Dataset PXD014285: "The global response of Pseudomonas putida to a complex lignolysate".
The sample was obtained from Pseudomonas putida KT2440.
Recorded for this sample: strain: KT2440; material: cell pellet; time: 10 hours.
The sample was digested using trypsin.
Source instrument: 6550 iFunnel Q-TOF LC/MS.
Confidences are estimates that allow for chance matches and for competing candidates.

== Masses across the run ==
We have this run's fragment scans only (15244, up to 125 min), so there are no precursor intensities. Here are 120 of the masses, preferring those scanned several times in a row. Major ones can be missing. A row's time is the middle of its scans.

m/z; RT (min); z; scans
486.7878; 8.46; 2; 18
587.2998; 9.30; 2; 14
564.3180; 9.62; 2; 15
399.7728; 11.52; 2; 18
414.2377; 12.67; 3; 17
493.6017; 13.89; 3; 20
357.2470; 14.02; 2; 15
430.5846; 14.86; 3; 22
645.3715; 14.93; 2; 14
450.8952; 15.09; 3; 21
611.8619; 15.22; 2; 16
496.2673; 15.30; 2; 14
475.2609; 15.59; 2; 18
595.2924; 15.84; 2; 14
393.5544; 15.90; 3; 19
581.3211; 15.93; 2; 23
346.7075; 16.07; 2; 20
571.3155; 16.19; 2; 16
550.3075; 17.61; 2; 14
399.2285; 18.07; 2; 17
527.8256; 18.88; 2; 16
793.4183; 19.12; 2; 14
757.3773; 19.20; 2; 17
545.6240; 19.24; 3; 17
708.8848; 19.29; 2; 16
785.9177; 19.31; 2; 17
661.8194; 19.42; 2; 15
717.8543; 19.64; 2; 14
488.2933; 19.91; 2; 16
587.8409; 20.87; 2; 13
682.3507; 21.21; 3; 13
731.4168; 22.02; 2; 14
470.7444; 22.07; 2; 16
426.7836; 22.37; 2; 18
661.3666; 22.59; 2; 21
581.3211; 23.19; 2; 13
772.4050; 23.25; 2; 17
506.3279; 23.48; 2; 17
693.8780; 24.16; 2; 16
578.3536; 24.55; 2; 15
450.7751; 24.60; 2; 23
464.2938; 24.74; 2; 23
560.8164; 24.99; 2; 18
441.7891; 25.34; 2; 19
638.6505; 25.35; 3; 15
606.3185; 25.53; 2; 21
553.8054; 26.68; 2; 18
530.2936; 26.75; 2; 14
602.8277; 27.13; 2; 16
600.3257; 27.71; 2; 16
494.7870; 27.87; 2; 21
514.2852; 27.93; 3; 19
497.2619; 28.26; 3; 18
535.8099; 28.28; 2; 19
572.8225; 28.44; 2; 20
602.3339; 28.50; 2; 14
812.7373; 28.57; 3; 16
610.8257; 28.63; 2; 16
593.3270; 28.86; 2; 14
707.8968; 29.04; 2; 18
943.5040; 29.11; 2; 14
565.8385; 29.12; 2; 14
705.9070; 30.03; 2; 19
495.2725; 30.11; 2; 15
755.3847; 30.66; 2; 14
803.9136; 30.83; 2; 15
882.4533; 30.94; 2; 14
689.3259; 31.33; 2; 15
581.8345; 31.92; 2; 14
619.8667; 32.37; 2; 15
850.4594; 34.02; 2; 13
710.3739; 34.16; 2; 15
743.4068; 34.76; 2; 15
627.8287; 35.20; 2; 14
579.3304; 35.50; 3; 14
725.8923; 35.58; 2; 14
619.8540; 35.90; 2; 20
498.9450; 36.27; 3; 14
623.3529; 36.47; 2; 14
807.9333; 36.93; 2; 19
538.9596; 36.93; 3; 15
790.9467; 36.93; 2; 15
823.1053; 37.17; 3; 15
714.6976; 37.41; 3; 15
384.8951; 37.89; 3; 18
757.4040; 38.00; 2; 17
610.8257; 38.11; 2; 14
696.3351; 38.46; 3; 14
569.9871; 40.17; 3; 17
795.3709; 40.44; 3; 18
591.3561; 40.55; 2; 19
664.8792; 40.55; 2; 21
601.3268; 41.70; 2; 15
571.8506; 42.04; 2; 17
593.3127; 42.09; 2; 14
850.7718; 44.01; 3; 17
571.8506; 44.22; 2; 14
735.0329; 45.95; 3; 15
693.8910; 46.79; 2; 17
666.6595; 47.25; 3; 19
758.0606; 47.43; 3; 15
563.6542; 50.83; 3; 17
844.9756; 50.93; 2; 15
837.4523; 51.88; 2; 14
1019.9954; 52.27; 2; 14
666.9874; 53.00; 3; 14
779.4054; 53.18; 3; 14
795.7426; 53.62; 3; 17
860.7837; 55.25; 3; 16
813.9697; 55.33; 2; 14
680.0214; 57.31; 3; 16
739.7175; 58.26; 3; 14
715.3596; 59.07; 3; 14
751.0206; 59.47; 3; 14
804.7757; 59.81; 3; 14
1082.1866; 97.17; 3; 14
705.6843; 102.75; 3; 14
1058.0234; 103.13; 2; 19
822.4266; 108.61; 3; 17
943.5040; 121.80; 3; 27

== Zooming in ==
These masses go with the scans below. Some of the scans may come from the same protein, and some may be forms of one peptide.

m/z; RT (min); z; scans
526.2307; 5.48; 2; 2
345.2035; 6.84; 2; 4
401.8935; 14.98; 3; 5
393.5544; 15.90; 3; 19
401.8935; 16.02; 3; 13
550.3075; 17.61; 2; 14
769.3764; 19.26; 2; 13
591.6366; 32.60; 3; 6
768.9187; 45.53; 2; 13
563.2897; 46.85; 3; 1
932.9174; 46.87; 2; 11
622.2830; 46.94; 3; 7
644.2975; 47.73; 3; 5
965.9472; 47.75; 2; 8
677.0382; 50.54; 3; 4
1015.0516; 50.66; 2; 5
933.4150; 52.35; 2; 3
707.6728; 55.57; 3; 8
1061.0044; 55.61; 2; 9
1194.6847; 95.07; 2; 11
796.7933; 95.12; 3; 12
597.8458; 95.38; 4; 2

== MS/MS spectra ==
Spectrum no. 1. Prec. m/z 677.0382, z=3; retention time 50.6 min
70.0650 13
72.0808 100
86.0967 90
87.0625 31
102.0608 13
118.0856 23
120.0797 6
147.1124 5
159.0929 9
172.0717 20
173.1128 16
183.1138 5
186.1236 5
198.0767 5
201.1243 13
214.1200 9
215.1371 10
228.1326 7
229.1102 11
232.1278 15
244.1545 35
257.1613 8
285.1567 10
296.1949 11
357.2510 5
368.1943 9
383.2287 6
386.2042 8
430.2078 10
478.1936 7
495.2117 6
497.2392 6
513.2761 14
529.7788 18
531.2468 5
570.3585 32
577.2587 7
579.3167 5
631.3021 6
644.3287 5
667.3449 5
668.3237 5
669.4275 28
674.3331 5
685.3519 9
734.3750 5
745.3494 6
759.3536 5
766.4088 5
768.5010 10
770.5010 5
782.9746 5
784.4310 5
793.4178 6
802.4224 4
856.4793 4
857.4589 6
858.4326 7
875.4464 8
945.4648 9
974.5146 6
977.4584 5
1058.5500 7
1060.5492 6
Candidate sequences:
#1 GNITEGLVFSNEVVGGVIPK (0.90)
Protein: Elongation factor G 1 (fusA, Q88QN8)
Peak annotations: 147.1124 = y1, 357.2510 = y3, 570.3585 = y6, 669.4275 = y7, 768.5010 = y8, 172.0717 = b2, 285.1567 = b3, 386.2042 = b4, 685.3519 = b7, 784.4310 = b8, 368.1943 = b4-18, 497.2392 = b5-18, 667.3449 = b7-18, 668.3237 = b7-17, 766.4088 = b8-18, 257.1613 = a3, 214.1200 = internal VGG, 215.1371 = internal IT, 228.1326 = internal NI, 478.1936 = internal FSNE, 70.0650 = P immonium, 72.0808 = V immonium, 86.0967 = L/I immonium, 120.0797 = F immonium
Probably mixed in: VTLSTTMGPGLVIDQSSLNV (3+), giving 118.0856 = y1, 201.1243 = b2, 232.1278 = y2, 734.3750 = b7, 875.4464 = y8, 974.5146 = y9, 1058.5500 = b11

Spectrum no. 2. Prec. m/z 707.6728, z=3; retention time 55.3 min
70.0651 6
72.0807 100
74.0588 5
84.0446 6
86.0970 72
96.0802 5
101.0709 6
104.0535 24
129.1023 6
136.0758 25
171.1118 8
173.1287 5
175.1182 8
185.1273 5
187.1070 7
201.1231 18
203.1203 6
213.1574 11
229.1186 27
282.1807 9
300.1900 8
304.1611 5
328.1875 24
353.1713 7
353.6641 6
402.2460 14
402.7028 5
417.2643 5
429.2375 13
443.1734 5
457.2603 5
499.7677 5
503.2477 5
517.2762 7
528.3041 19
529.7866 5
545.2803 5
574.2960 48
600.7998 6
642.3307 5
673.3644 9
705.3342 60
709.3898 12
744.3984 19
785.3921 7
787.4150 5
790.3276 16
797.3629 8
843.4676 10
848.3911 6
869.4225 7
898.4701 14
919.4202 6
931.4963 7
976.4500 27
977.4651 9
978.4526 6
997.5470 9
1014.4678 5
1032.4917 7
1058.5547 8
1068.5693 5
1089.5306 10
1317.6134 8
Candidate sequences:
#1 VEVVTPEDYLGDVMGDLNR (0.99)
Protein: Elongation factor G 1 (fusA, Q88QN8)
Peak annotations: 175.1182 = y1, 402.2460 = y3, 517.2762 = y4, 574.2960 = y5, 705.3342 = y6, 353.1713 = y6^2+, 402.7028 = y7^2+, 919.4202 = y8, 976.4500 = y9, 1089.5306 = y10, 545.2803 = y10^2+, 797.3629 = y14^2+, 229.1186 = b2, 328.1875 = b3, 528.3041 = b5, 869.4225 = b8, 1032.4917 = b9, 1317.6134 = b12, 1014.4678 = b9-18, 201.1231 = a2, 300.1900 = a3, 171.1118 = internal LG, 429.2375 = internal EVVT, 70.0651 = P immonium, 72.0807 = V immonium, 74.0588 = T immonium, 84.0446 = E-18 immonium, 86.0970 = L/I immonium, 104.0535 = M immonium, 136.0758 = Y immonium

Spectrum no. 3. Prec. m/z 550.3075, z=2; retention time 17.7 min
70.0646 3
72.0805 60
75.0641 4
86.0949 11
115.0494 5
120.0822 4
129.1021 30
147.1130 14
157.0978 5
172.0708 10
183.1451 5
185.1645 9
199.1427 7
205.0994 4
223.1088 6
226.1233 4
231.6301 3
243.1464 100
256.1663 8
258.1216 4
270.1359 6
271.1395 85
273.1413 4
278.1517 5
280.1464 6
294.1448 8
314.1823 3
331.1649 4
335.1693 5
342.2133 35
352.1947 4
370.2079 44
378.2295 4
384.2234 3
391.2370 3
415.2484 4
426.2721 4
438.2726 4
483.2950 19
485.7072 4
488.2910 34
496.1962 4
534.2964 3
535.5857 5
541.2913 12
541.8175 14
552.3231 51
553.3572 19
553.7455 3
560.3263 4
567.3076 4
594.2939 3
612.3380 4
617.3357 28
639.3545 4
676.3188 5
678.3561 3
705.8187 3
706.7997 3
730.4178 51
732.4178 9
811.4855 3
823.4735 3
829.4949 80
Candidate sequences:
#1 GGGVVLEPIMK (0.99)
Protein: Elongation factor G 1 (fusA, Q88QN8)
Peak annotations: 147.1130 = y1, 278.1517 = y2, 391.2370 = y3, 488.2910 = y4, 617.3357 = y5, 730.4178 = y6, 829.4949 = y7, 415.2484 = y7^2+, 115.0494 = b2, 172.0708 = b3, 271.1395 = b4, 370.2079 = b5, 483.2950 = b6, 612.3380 = b7, 129.1021 = y1-18, 811.4855 = y7-18, 352.1947 = b5-18, 243.1464 = a4, 342.2133 = a5, 157.0978 = internal GV, 199.1427 = internal VV, 256.1663 = internal GVV, 70.0646 = P immonium, 72.0805 = V immonium, 86.0949 = L/I immonium

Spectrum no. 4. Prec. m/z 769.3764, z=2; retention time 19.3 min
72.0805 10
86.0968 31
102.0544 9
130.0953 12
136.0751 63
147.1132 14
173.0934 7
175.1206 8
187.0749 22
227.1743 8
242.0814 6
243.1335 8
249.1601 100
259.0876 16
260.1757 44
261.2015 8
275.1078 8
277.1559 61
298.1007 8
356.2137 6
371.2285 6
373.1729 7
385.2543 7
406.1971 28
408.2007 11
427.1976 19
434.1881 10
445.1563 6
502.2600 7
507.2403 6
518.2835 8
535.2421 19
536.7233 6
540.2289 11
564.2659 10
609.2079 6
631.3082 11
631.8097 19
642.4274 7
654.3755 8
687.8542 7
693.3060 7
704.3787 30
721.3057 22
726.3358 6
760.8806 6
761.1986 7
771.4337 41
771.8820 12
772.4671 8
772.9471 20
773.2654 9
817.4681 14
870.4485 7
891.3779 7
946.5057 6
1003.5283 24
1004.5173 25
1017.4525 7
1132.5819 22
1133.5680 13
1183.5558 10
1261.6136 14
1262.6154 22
Candidate sequences:
#1 YLEEGELSVEEIK (0.98)
Protein: Elongation factor G 1 (fusA, Q88QN8)
Peak annotations: 147.1132 = y1, 518.2835 = y4, 704.3787 = y6, 817.4681 = y7, 946.5057 = y8, 1003.5283 = y9, 502.2600 = y9^2+, 1132.5819 = y10, 1261.6136 = y11, 631.3082 = y11^2+, 687.8542 = y12^2+, 277.1559 = b2, 406.1971 = b3, 535.2421 = b4, 721.3057 = b6, 371.2285 = y3-18, 249.1601 = a2, 693.3060 = a6, 760.8806 = prec-17^2+, 243.1335 = internal LE, 445.1563 = internal EEGE, 72.0805 = V immonium, 86.0968 = L/I immonium, 102.0544 = E immonium, 136.0751 = Y immonium

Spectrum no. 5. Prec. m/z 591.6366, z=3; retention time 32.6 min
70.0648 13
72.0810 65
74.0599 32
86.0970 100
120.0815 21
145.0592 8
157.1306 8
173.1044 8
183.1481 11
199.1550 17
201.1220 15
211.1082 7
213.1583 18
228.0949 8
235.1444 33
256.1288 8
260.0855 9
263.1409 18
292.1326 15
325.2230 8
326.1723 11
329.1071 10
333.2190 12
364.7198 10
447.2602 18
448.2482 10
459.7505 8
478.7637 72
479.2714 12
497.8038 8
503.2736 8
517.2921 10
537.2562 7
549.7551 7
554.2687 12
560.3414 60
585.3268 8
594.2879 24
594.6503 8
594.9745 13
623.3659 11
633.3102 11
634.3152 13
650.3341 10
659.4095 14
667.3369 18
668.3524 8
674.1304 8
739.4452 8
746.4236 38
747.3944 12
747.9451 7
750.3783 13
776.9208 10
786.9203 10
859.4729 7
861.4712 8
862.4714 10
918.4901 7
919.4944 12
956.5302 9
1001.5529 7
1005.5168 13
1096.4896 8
Candidate sequences:
#1 VYSGFLTSGDSVINSVK (0.99)
Protein: Elongation factor G 1 (fusA, Q88QN8)
Peak annotations: 74.0599 = y1^2+, 333.2190 = y3, 447.2602 = y4, 560.3414 = y5, 659.4095 = y6, 861.4712 = y8, 918.4901 = y9, 459.7505 = y9^2+, 1005.5168 = y10, 503.2736 = y10^2+, 263.1409 = b2, 554.2687 = b5, 667.3369 = b6, 364.7198 = y7-18^2+, 750.3783 = b7-18, 1096.4896 = b11-18, 235.1444 = a2, 292.1326 = internal SGF, 72.0810 = V immonium, 86.0970 = L/I immonium, 120.0815 = F immonium

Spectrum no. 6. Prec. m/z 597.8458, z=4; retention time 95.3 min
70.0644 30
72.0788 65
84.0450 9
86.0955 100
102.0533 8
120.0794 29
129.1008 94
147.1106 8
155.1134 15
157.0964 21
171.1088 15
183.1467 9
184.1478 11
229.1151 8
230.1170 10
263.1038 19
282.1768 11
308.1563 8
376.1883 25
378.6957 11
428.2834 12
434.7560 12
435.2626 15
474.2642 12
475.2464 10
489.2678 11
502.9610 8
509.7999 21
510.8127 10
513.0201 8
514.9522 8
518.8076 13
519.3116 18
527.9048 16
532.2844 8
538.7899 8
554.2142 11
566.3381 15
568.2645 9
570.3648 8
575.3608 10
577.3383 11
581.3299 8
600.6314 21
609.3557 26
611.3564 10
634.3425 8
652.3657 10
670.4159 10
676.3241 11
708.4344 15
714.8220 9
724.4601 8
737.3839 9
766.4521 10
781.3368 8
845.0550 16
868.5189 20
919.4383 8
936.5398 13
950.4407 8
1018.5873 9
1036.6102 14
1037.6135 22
Candidate sequences:
#1 GVPLVLDAVIDFLPAPTEIPAIK (0.90)
Protein: Elongation factor G 1 (fusA, Q88QN8)
Peak annotations: 147.1106 = y1, 428.2834 = y4, 670.4159 = y6, 868.5189 = y8, 434.7560 = y8^2+, 1036.6102 = y10, 518.8076 = y10^2+, 157.0964 = b2, 1018.5873 = y10-18, 509.7999 = y10-18^2+, 566.3381 = y11-18^2+, 129.1008 = a2, 263.1038 = internal DF, 376.1883 = internal IDF, 489.2678 = internal IDFL, 609.3557 = internal PLVLDA, 70.0644 = P immonium, 72.0788 = V immonium, 84.0450 = E-18 immonium, 86.0955 = L/I immonium, 120.0794 = F immonium

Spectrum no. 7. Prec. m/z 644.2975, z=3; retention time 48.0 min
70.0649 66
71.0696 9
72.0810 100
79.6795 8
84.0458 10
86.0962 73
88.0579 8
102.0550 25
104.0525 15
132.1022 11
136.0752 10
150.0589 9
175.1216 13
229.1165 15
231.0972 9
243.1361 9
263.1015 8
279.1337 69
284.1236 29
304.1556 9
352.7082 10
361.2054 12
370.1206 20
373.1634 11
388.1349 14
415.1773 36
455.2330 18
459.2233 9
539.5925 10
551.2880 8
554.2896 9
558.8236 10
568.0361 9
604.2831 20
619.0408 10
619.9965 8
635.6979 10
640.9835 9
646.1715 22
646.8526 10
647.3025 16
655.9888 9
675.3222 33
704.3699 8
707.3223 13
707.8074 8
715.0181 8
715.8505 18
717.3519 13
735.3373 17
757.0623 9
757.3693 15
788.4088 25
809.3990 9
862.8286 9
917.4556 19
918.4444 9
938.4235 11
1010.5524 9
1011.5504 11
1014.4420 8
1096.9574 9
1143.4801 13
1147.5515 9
Candidate sequences:
#1 EEEIPADMVELANEWR (0.99)
Protein: Elongation factor G 1 (fusA, Q88QN8)
Peak annotations: 175.1216 = y1, 361.2054 = y2, 604.2831 = y4, 675.3222 = y5, 788.4088 = y6, 917.4556 = y7, 459.2233 = y7^2+, 1147.5515 = y9, 715.8505 = y12^2+, 388.1349 = b3, 1014.4420 = b9, 1143.4801 = b10, 707.3223 = y12-17^2+, 370.1206 = b3-18, 102.0550 = a1, 231.0972 = a2, 229.1165 = internal VE, 243.1361 = internal EI, 284.1236 = internal PAD, 70.0649 = P immonium, 72.0810 = V immonium, 84.0458 = E-18 immonium, 86.0962 = L/I immonium, 104.0525 = M immonium, 71.0696 = P immonium isotope

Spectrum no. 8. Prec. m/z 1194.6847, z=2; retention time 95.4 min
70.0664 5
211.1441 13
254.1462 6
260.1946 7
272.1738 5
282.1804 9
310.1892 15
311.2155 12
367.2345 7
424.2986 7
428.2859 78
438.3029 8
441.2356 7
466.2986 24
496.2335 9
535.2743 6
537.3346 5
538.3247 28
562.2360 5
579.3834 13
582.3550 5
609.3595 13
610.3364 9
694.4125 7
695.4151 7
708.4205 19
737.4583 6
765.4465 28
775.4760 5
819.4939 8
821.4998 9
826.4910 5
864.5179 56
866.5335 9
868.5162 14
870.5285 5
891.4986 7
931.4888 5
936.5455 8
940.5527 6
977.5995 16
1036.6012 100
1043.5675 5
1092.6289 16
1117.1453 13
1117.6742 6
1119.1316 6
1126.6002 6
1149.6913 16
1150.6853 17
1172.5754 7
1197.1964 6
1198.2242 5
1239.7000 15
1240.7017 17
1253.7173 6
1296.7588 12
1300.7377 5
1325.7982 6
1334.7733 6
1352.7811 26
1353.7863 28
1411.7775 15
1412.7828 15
The same neutral mass as scan 6, in a different charge state and at about the same time. The peaks in common include that scan's y4, y8 and y10.
Candidate sequences:
#1 GVPLVLDAVIDFLPAPTEIPAIK (0.99)
Protein: Elongation factor G 1 (fusA, Q88QN8)
Peak annotations: 260.1946 = y2, 428.2859 = y4, 868.5162 = y8, 1036.6012 = y10, 1149.6913 = y11, 1296.7588 = y12, 1411.7775 = y13, 254.1462 = b3, 367.2345 = b4, 466.2986 = b5, 579.3834 = b6, 694.4125 = b7, 765.4465 = b8, 864.5179 = b9, 977.5995 = b10, 1092.6289 = b11, 1239.7000 = b12, 1352.7811 = b13, 1334.7733 = b13-18, 737.4583 = a8, 211.1441 = internal PL, 282.1804 = internal LPA, 441.2356 = internal PTEI, 538.3247 = internal PLVLD, 609.3595 = internal PLVLDA, 70.0664 = P immonium, 1150.6853 = y11 isotope, 1240.7017 = b12 isotope, 1353.7863 = b13 isotope, 1412.7828 = y13 isotope

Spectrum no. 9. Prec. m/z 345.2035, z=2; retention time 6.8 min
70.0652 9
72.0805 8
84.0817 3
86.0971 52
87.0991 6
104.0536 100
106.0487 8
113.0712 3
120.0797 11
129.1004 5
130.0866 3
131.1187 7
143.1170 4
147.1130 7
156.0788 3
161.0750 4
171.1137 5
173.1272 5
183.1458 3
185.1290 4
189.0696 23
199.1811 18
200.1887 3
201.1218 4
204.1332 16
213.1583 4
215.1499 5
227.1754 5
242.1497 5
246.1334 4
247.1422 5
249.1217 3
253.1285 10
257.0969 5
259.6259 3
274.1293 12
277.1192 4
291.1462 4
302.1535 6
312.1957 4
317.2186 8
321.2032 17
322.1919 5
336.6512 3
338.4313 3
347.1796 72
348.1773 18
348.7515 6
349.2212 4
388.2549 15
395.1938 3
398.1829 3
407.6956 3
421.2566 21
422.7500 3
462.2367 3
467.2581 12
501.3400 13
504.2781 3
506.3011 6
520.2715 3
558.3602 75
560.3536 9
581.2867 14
Candidate sequences:
#1 MGIALGK (0.99)
Protein: Elongation factor G 1 (fusA, Q88QN8) (or a close relative)
Peak annotations: 147.1130 = y1, 204.1332 = y2, 317.2186 = y3, 388.2549 = y4, 501.3400 = y5, 558.3602 = y6, 189.0696 = b2, 302.1535 = b3, 130.0866 = y1-17, 161.0750 = a2, 143.1170 = internal GI-28, 171.1137 = internal GI, 185.1290 = internal IA, 242.1497 = internal GIA, 84.0817 = K-17 immonium, 86.0971 = L/I immonium, 104.0536 = M immonium, 87.0991 = L/I immonium isotope

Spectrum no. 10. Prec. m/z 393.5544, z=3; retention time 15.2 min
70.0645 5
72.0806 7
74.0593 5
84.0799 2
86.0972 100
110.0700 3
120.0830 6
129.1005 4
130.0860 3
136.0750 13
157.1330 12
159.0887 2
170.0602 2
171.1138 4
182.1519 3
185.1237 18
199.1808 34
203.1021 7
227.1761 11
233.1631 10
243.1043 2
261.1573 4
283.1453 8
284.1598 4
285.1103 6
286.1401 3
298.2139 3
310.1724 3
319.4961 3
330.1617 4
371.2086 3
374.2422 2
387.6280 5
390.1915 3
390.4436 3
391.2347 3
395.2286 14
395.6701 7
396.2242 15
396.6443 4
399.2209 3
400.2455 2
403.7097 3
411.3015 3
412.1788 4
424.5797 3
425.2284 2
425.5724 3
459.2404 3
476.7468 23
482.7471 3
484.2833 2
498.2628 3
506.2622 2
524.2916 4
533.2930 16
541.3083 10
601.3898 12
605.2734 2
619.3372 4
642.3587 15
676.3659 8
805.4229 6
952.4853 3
Candidate sequences:
#1 ILFYTGLSHK (0.99)
Protein: Elongation factor G 1 (fusA, Q88QN8)
Peak annotations: 74.0593 = y1^2+, 371.2086 = y3, 484.2833 = y4, 541.3083 = y5, 642.3587 = y6, 805.4229 = y7, 952.4853 = y8, 476.7468 = y8^2+, 533.2930 = y9^2+, 227.1761 = b2, 374.2422 = b3, 129.1005 = y1-18, 130.0860 = y1-17, 524.2916 = y5-17, 199.1808 = a2, 171.1138 = internal GL, 233.1631 = internal LF-28, 261.1573 = internal LF, 84.0799 = K-17 immonium, 86.0972 = L/I immonium, 110.0700 = H immonium, 120.0830 = F immonium, 136.0750 = Y immonium

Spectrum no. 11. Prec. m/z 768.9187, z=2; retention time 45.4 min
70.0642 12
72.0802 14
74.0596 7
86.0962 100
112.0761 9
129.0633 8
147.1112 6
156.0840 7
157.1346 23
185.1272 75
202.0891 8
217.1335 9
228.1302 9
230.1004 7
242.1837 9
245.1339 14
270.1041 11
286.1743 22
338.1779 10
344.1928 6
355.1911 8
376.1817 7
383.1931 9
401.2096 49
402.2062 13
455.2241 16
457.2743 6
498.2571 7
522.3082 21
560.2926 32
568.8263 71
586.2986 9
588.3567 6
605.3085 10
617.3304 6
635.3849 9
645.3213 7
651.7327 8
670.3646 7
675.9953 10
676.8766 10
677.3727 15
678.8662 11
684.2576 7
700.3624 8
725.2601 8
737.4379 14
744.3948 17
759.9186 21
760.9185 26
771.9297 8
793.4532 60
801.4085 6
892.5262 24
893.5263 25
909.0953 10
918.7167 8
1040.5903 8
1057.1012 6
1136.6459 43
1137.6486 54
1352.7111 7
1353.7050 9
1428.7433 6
Candidate sequences:
#1 IATDPFVGTLTFVR (0.99)
Protein: Elongation factor G 1 (fusA, Q88QN8)
Peak annotations: 522.3082 = y4, 635.3849 = y5, 793.4532 = y7, 892.5262 = y8, 1136.6459 = y10, 568.8263 = y10^2+, 1352.7111 = y12, 676.8766 = y12^2+, 185.1272 = b2, 286.1743 = b3, 401.2096 = b4, 498.2571 = b5, 645.3213 = b6, 744.3948 = b7, 801.4085 = b8, 617.3304 = y11-18^2+, 383.1931 = b4-18, 157.1346 = a2, 759.9186 = prec-18^2+, 70.0642 = P immonium, 72.0802 = V immonium, 74.0596 = T immonium, 86.0962 = L/I immonium, 677.3727 = y12^2+ isotope, 893.5263 = y8 isotope, 1137.6486 = y10 isotope, 1353.7050 = y12 isotope

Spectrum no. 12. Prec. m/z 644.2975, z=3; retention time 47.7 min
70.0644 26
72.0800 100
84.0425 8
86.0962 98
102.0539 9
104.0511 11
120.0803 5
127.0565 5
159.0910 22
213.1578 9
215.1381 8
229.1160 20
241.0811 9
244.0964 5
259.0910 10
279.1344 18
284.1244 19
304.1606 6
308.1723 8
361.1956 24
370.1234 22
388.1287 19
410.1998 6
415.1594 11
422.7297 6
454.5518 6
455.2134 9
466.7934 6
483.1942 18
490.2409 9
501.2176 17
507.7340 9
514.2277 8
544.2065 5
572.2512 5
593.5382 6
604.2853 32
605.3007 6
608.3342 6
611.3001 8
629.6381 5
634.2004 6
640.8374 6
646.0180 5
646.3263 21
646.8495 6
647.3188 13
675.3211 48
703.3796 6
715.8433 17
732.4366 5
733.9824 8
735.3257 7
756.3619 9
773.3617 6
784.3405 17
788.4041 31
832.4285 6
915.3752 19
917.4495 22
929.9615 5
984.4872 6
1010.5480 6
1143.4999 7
Same precursor as scan 7 and at about the same time. The peaks in common include that scan's b3, b10, y2, y4, y5, y6, y7 and y12^2+.
Candidate sequences:
#1 EEEIPADMVELANEWR (0.99)
Protein: Elongation factor G 1 (fusA, Q88QN8)
Peak annotations: 361.1956 = y2, 490.2409 = y3, 604.2853 = y4, 675.3211 = y5, 788.4041 = y6, 917.4495 = y7, 715.8433 = y12^2+, 259.0910 = b2, 388.1287 = b3, 501.2176 = b4, 784.3405 = b7, 915.3752 = b8, 1143.4999 = b10, 241.0811 = b2-18, 370.1234 = b3-18, 102.0539 = a1, 229.1160 = internal VE, 284.1244 = internal PAD, 70.0644 = P immonium, 72.0800 = V immonium, 86.0962 = L/I immonium, 104.0511 = M immonium, 159.0910 = W immonium

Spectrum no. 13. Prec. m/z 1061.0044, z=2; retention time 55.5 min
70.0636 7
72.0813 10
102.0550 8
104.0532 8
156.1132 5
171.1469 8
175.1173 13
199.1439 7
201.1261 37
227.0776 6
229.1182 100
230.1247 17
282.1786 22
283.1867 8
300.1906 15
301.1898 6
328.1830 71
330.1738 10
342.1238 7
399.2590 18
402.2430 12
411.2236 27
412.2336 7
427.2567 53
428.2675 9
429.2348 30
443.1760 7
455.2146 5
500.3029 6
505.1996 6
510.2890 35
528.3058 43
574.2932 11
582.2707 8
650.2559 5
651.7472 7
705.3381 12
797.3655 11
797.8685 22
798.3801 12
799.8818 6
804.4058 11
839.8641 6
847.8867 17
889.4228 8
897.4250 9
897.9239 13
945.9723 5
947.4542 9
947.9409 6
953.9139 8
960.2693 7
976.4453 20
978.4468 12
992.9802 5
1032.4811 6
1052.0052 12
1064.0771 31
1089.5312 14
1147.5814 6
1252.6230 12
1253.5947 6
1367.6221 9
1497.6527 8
Same neutral mass as scan 2, in a different charge state and at about the same time. Shared peaks include that scan's b9, y1, y3, y5, y6, y9, y10 and y14^2+.
Candidate sequences:
#1 VEVVTPEDYLGDVMGDLNR (0.99)
Protein: Elongation factor G 1 (fusA, Q88QN8)
Peak annotations: 175.1173 = y1, 402.2430 = y3, 574.2932 = y5, 705.3381 = y6, 804.4058 = y7, 976.4453 = y9, 1089.5312 = y10, 1252.6230 = y11, 1367.6221 = y12, 797.3655 = y14^2+, 847.8867 = y15^2+, 897.4250 = y16^2+, 229.1182 = b2, 328.1830 = b3, 427.2567 = b4, 528.3058 = b5, 1032.4811 = b9, 510.2890 = b5-18, 201.1261 = a2, 300.1906 = a3, 399.2590 = a4, 1052.0052 = prec-18^2+, 199.1439 = internal VV, 429.2348 = internal EVVT, 443.1760 = internal TPED, 70.0636 = P immonium, 72.0813 = V immonium, 102.0550 = E immonium, 104.0532 = M immonium, 797.8685 = y14^2+ isotope, 897.9239 = y16^2+ isotope

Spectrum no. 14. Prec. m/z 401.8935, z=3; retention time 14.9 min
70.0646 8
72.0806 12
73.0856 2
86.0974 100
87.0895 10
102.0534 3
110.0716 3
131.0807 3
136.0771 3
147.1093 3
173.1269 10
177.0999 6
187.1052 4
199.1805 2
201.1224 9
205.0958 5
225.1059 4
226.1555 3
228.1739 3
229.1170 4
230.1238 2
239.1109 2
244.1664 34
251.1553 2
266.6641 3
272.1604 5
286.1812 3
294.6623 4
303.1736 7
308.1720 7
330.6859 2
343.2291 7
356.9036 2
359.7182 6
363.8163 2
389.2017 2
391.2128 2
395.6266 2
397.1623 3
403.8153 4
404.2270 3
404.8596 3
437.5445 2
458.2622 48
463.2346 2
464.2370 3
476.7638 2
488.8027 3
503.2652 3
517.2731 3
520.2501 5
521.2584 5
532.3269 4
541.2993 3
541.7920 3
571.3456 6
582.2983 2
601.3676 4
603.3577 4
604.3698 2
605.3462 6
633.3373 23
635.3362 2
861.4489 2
Candidate sequences:
#1 GIHPDLIDVPK (0.99)
Protein: Elongation factor G 1 (fusA, Q88QN8)
Peak annotations: 244.1664 = y2, 458.2622 = y4, 571.3456 = y5, 286.1812 = y5^2+, 308.1720 = b3, 520.2501 = b5, 633.3373 = b6, 861.4489 = b8, 226.1555 = y2-18, 605.3462 = a6, 201.1224 = internal DL-28, 229.1170 = internal DL, 463.2346 = internal IHPD, 70.0646 = P immonium, 72.0806 = V immonium, 86.0974 = L/I immonium, 110.0716 = H immonium

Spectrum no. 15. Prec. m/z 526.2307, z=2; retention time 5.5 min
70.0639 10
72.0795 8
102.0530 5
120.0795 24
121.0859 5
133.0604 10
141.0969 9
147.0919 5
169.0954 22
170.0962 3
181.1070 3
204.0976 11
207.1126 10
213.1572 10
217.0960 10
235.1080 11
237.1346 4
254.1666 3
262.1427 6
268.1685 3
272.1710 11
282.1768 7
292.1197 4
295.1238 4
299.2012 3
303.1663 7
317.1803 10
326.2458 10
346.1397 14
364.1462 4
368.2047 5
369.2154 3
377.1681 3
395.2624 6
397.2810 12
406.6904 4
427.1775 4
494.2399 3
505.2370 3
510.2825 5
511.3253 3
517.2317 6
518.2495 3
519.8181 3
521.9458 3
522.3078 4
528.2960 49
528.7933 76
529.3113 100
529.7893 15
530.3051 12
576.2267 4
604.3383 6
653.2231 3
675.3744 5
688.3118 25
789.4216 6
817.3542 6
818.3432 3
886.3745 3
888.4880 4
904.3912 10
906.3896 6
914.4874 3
Candidate sequences:
#1 FSEPDVDDK (0.99)
Protein: Elongation factor G 1 (fusA, Q88QN8)
Peak annotations: 262.1427 = y2, 377.1681 = y3, 688.3118 = y6, 817.3542 = y7, 904.3912 = y8, 235.1080 = b2, 364.1462 = b3, 576.2267 = b5, 886.3745 = y8-18, 217.0960 = b2-18, 346.1397 = b3-18, 207.1126 = a2, 517.2317 = prec-18^2+, 70.0639 = P immonium, 72.0795 = V immonium, 120.0795 = F immonium

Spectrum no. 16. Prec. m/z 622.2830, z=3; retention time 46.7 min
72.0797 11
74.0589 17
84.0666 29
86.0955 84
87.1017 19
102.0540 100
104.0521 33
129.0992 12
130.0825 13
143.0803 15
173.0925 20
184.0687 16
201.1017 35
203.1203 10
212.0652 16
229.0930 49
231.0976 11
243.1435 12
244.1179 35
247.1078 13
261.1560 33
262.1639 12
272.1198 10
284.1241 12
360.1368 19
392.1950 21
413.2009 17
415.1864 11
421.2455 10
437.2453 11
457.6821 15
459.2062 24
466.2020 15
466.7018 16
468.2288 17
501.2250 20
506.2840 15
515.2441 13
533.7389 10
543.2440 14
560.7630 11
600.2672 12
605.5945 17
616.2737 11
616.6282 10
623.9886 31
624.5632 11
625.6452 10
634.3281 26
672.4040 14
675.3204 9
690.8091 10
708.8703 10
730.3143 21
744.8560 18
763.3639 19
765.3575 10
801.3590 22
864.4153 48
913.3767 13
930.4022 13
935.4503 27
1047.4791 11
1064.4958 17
Candidate sequences:
#1 NNMVEAAAEATEELMNK (0.99)
Protein: Elongation factor G 1 (fusA, Q88QN8)
Peak annotations: 74.0589 = y1^2+, 261.1560 = y2, 392.1950 = y3, 634.3281 = y5, 763.3639 = y6, 864.4153 = y7, 935.4503 = y8, 468.2288 = y8^2+, 1064.4958 = y9, 229.0930 = b2, 360.1368 = b3, 459.2062 = b4, 730.3143 = b7, 801.3590 = b8, 930.4022 = b9, 243.1435 = y2-18, 1047.4791 = y9-17, 744.8560 = y14-17^2+, 212.0652 = b2-17, 913.3767 = b9-17, 201.1017 = a2, 616.2737 = prec-18^3+, 143.0803 = internal AA, 173.0925 = internal AT, 231.0976 = internal TE, 72.0797 = V immonium, 86.0955 = L/I immonium, 102.0540 = E immonium, 104.0521 = M immonium

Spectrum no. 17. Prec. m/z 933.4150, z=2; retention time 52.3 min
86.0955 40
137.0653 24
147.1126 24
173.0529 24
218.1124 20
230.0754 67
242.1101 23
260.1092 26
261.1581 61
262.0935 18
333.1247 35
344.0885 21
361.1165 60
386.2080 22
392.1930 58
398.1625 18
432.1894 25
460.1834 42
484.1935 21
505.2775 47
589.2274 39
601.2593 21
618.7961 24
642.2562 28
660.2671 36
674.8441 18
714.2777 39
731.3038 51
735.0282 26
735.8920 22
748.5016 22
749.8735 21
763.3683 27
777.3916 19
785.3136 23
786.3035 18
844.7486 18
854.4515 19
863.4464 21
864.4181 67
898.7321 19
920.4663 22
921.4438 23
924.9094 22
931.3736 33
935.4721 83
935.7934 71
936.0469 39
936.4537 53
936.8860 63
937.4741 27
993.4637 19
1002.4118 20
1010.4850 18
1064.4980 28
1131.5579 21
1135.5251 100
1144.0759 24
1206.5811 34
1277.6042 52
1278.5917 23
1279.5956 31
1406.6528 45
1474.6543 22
Relative to scan 16, this peptide measures about 0.99 Da heavier. The peaks in common include scan 16's y2, y3, y6, y7 and y9. Moved by the same mass: scan 16's b2 to 230.0754, b3 to 361.1165, b4 to 460.1834, b7 to 731.3038, b9 to 931.3736.
Candidate sequences:
#1 N(deam)NMVEAAAEATEELMNK (0.60)
#2 NN(deam)MVEAAAEATEELMNK (0.40)
Same sequence; the site is what is uncertain.
Protein: Elongation factor G 1 (fusA, Q88QN8)
Peak annotations under the best match: 147.1126 = y1, 261.1581 = y2, 392.1930 = y3, 505.2775 = y4, 763.3683 = y6, 864.4181 = y7, 1064.4980 = y9, 1135.5251 = y10, 1206.5811 = y11, 1277.6042 = y12, 1406.6528 = y13, 230.0754 = b2, 361.1165 = b3, 460.1834 = b4, 589.2274 = b5, 660.2671 = b6, 731.3038 = b7, 931.3736 = b9, 1002.4118 = b10, 1474.6543 = b14, 344.0885 = b3-17, 642.2562 = b6-18, 714.2777 = b7-17, 785.3136 = b8-17, 333.1247 = a3, 432.1894 = a4, 924.9094 = prec-17^2+, 86.0955 = L/I immonium

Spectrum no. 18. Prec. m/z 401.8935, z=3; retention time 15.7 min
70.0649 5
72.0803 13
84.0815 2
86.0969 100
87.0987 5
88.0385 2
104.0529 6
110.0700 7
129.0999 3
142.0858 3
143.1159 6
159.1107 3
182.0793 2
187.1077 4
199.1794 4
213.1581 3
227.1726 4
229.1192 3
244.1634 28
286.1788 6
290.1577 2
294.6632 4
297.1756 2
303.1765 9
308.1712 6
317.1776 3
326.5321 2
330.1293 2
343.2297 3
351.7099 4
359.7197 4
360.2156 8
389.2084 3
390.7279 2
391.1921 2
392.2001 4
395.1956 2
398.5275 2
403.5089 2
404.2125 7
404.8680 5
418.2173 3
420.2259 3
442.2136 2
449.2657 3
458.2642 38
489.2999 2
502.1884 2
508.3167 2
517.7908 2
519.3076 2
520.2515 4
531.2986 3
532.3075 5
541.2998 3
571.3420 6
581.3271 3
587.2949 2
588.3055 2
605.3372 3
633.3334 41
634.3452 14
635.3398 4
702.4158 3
Same precursor as scan 14. The peaks in common include scan 14's b3, b5, b6, y2, y4, y5 and y5^2+.
Candidate sequences:
#1 GIHPDLIDVPK (0.99)
Protein: Elongation factor G 1 (fusA, Q88QN8)
Peak annotations: 244.1634 = y2, 343.2297 = y3, 458.2642 = y4, 571.3420 = y5, 286.1788 = y5^2+, 308.1712 = b3, 520.2515 = b5, 633.3334 = b6, 317.1776 = b6^2+, 290.1577 = b3-18, 143.1159 = a2, 605.3372 = a6, 229.1192 = internal DL, 70.0649 = P immonium, 72.0803 = V immonium, 84.0815 = K-17 immonium, 86.0969 = L/I immonium, 88.0385 = D immonium, 110.0700 = H immonium, 87.0987 = L/I immonium isotope

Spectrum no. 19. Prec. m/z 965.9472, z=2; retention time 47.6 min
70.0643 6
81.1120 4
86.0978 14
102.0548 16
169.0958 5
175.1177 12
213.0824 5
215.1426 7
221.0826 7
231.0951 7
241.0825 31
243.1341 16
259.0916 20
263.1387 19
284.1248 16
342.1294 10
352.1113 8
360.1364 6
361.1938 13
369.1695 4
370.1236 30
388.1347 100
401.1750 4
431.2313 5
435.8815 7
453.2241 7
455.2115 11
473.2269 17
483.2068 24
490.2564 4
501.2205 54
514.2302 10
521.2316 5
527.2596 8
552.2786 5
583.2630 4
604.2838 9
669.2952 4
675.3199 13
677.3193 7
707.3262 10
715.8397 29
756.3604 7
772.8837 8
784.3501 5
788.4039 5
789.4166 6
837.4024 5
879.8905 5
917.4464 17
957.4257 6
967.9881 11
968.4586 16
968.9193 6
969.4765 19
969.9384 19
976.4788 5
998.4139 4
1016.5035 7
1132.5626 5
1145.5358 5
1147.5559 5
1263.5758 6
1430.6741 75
Same neutral mass as scan 7, at another charge and at about the same time. Shared peaks include scan 7's b3, y1, y4, y5, y6, y7, y9 and y12^2+.
Candidate sequences:
#1 EEEIPADMVELANEWR (0.90)
Protein: Elongation factor G 1 (fusA, Q88QN8)
Peak annotations: 175.1177 = y1, 361.1938 = y2, 604.2838 = y4, 675.3199 = y5, 788.4039 = y6, 917.4464 = y7, 1147.5559 = y9, 1430.6741 = y12, 715.8397 = y12^2+, 259.0916 = b2, 388.1347 = b3, 501.2205 = b4, 707.3262 = y12-17^2+, 241.0825 = b2-18, 370.1236 = b3-18, 483.2068 = b4-18, 102.0548 = a1, 231.0951 = a2, 360.1364 = a3, 473.2269 = a4, 957.4257 = prec-17^2+, 169.0958 = internal PA, 243.1341 = internal EI, 284.1248 = internal PAD, 514.2302 = internal PADMV, 70.0643 = P immonium, 86.0978 = L/I immonium

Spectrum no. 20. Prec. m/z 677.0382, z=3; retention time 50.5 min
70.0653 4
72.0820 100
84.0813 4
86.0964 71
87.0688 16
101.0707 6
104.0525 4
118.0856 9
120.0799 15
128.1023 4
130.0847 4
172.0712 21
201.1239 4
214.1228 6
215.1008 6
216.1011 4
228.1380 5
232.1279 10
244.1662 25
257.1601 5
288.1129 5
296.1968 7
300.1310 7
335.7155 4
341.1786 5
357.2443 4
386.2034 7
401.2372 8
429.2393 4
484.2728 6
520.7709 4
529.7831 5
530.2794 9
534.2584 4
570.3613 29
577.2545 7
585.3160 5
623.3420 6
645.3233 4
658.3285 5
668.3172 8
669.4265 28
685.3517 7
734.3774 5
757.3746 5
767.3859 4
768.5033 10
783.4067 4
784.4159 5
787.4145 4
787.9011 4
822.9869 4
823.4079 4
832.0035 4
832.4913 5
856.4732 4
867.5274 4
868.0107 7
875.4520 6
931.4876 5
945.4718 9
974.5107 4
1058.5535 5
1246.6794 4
Same precursor as scan 1 and at about the same time. Shared peaks include that scan's b2, b4, b7, b8, y3, y6, y7 and y8.
Candidate sequences:
#1 GNITEGLVFSNEVVGGVIPK (0.90)
Protein: Elongation factor G 1 (fusA, Q88QN8)
Peak annotations: 244.1662 = y2, 357.2443 = y3, 570.3613 = y6, 669.4265 = y7, 768.5033 = y8, 623.3420 = y12^2+, 172.0712 = b2, 386.2034 = b4, 685.3517 = b7, 784.4159 = b8, 931.4876 = b9, 130.0847 = y1-17, 668.3172 = b7-17, 767.3859 = b8-17, 257.1601 = a3, 70.0653 = P immonium, 72.0820 = V immonium, 84.0813 = K-17 immonium, 86.0964 = L/I immonium, 120.0799 = F immonium
Probably mixed in: VTLSTTMGPGLVIDQSSLNV (3+), giving 118.0856 = y1, 201.1239 = b2, 232.1279 = y2, 401.2372 = b4, 734.3774 = b7, 875.4520 = y8, 945.4718 = b10, 974.5107 = y9, 1058.5535 = b11

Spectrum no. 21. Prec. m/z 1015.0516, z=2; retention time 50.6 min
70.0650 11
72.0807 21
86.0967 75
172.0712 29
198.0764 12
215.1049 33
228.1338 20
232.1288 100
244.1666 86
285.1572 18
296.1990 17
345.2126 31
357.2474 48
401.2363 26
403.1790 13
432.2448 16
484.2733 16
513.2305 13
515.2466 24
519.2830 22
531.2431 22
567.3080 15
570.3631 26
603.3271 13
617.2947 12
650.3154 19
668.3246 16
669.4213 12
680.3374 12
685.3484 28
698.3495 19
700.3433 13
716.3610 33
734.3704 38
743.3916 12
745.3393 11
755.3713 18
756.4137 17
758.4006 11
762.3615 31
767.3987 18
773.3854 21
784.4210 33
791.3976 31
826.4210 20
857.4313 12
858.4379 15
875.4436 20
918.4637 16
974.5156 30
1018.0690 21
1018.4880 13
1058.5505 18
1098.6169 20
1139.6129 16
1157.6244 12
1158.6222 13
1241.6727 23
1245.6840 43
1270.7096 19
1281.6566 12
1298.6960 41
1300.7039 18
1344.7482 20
Same neutral mass as scan 1, in a different charge state and at about the same time. Recurring here: that scan's b2, b3, b7, b8, y3, y6 and y7.
Candidate sequences:
#1 GNITEGLVFSNEVVGGVIPK (0.90)
Protein: Elongation factor G 1 (fusA, Q88QN8)
Peak annotations: 244.1666 = y2, 357.2474 = y3, 570.3631 = y6, 669.4213 = y7, 1098.6169 = y11, 1245.6840 = y12, 1344.7482 = y13, 172.0712 = b2, 285.1572 = b3, 515.2466 = b5, 685.3484 = b7, 784.4210 = b8, 668.3246 = b7-17, 767.3987 = b8-17, 70.0650 = P immonium, 72.0807 = V immonium, 86.0967 = L/I immonium

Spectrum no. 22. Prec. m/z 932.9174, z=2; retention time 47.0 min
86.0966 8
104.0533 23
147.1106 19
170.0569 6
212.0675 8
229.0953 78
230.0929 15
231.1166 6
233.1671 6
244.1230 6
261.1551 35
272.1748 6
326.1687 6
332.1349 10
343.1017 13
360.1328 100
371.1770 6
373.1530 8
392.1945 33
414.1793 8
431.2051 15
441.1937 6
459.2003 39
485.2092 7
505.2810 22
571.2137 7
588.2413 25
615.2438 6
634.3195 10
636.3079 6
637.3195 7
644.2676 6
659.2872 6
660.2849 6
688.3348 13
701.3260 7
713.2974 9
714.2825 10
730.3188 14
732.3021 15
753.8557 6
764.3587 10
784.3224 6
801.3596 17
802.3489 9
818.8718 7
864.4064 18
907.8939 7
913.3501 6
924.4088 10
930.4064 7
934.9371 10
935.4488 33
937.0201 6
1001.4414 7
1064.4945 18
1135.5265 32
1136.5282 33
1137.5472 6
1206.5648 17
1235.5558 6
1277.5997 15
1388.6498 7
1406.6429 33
Same neutral mass as scan 16, at another charge and at about the same time. The peaks in common include scan 16's b8, b9, y2, y3, y5, y7, y8 and y9.
Candidate sequences:
#1 NNMVEAAAEATEELMNK (0.99)
Protein: Elongation factor G 1 (fusA, Q88QN8)
Peak annotations: 147.1106 = y1, 261.1551 = y2, 392.1945 = y3, 505.2810 = y4, 634.3195 = y5, 864.4064 = y7, 935.4488 = y8, 1064.4945 = y9, 1135.5265 = y10, 1206.5648 = y11, 1277.5997 = y12, 1406.6429 = y13, 818.8718 = y15^2+, 229.0953 = b2, 360.1328 = b3, 459.2003 = b4, 588.2413 = b5, 659.2872 = b6, 730.3188 = b7, 801.3596 = b8, 930.4064 = b9, 1001.4414 = b10, 1388.6498 = y13-18, 212.0675 = b2-17, 343.1017 = b3-17, 441.1937 = b4-18, 571.2137 = b5-17, 713.2974 = b7-17, 784.3224 = b8-17, 332.1349 = a3, 431.2051 = a4, 924.4088 = prec-17^2+, 231.1166 = internal MV, 86.0966 = L/I immonium, 104.0533 = M immonium, 1136.5282 = y10 isotope

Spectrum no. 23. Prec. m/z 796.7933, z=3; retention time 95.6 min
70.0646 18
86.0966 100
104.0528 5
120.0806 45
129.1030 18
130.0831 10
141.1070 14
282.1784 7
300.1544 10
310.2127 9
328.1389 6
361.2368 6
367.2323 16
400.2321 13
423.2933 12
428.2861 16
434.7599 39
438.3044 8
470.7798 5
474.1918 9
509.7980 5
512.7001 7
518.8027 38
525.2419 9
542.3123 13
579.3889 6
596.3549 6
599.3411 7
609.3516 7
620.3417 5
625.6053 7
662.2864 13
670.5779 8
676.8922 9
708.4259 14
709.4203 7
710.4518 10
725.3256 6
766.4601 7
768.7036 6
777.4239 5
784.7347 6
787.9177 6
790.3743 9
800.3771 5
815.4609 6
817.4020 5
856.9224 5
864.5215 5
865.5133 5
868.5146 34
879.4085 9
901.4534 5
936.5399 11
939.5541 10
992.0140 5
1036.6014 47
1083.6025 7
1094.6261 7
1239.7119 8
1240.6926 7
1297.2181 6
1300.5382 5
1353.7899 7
The same neutral mass as scan 8, in a different charge state and at about the same time. Recurring here: that scan's b4, b6, b9, b12, y4, y8 and y10.
Candidate sequences:
#1 GVPLVLDAVIDFLPAPTEIPAIK (0.90)
Protein: Elongation factor G 1 (fusA, Q88QN8)
Peak annotations: 428.2861 = y4, 868.5146 = y8, 434.7599 = y8^2+, 939.5541 = y9, 1036.6014 = y10, 518.8027 = y10^2+, 367.2323 = b4, 579.3889 = b6, 864.5215 = b9, 1239.7119 = b12, 509.7980 = y10-18^2+, 129.1030 = a2, 300.1544 = internal LDA, 310.2127 = internal VPL, 423.2933 = internal PLVL, 70.0646 = P immonium, 86.0966 = L/I immonium, 120.0806 = F immonium

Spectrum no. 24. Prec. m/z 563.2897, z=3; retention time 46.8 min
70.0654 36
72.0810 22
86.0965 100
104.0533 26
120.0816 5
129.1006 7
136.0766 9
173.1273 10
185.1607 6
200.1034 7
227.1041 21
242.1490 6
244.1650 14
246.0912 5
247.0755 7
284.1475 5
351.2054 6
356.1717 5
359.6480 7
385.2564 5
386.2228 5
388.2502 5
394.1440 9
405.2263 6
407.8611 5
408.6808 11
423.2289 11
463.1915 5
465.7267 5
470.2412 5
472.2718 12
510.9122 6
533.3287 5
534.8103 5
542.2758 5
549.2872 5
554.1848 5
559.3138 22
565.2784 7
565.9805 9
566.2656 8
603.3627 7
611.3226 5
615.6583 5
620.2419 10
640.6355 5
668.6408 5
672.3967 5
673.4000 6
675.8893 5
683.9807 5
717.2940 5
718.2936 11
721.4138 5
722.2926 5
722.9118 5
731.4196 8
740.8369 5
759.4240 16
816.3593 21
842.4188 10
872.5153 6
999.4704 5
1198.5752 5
Candidate sequences:
#1 MDFPEPVISLSVEPK (0.99)
Protein: Elongation factor G 1 (fusA, Q88QN8)
Peak annotations: 244.1650 = y2, 472.2718 = y4, 559.3138 = y5, 672.3967 = y6, 759.4240 = y7, 872.5153 = y8, 534.8103 = y10^2+, 721.4138 = y13^2+, 247.0755 = b2, 394.1440 = b3, 620.2419 = b5, 717.2940 = b6, 816.3593 = b7, 542.2758 = y5-17, 1198.5752 = b11-18, 227.1041 = internal PE, 70.0654 = P immonium, 72.0810 = V immonium, 86.0965 = L/I immonium, 104.0533 = M immonium, 120.0816 = F immonium

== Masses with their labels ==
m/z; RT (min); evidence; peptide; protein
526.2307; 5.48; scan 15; FSEPDVDDK; fusA
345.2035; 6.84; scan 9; MGIALGK; fusA (or a close relative)
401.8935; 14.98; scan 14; GIHPDLIDVPK; fusA
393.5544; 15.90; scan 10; ILFYTGLSHK; fusA
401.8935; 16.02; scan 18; GIHPDLIDVPK; fusA
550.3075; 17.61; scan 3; GGGVVLEPIMK; fusA
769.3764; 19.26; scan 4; YLEEGELSVEEIK; fusA
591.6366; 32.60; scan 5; VYSGFLTSGDSVINSVK; fusA
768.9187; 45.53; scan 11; IATDPFVGTLTFVR; fusA
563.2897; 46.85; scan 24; MDFPEPVISLSVEPK; fusA
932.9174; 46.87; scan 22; NNMVEAAAEATEELMNK; fusA
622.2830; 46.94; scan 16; NNMVEAAAEATEELMNK; fusA
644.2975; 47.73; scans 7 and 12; EEEIPADMVELANEWR; fusA
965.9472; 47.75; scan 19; EEEIPADMVELANEWR; fusA
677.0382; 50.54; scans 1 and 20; GNITEGLVFSNEVVGGVIPK; fusA
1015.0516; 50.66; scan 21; GNITEGLVFSNEVVGGVIPK; fusA
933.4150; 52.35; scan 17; N(deam)NMVEAAAEATEELMNK (site uncertain); fusA
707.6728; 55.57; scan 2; VEVVTPEDYLGDVMGDLNR; fusA
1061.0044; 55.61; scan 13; VEVVTPEDYLGDVMGDLNR; fusA
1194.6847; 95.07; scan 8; GVPLVLDAVIDFLPAPTEIPAIK; fusA
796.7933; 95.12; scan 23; GVPLVLDAVIDFLPAPTEIPAIK; fusA
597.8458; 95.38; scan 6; GVPLVLDAVIDFLPAPTEIPAIK; fusA

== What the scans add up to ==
- Scans 1, 2, 3, 4, 5, 6, 7, 8, 9, 10, 11, 12, 13, 14, 15, 16, 17, 18, 19, 20, 21, 22, 23 and 24: 14 peptides of Elongation factor G 1 (fusA, Q88QN8). These scans cover residues 30-39, 204-249, 274-307, 333-363, 418-432, 440-446, 531-559 and 620-649 of its 715 residues. 1 of the peptides could also come from a close relative.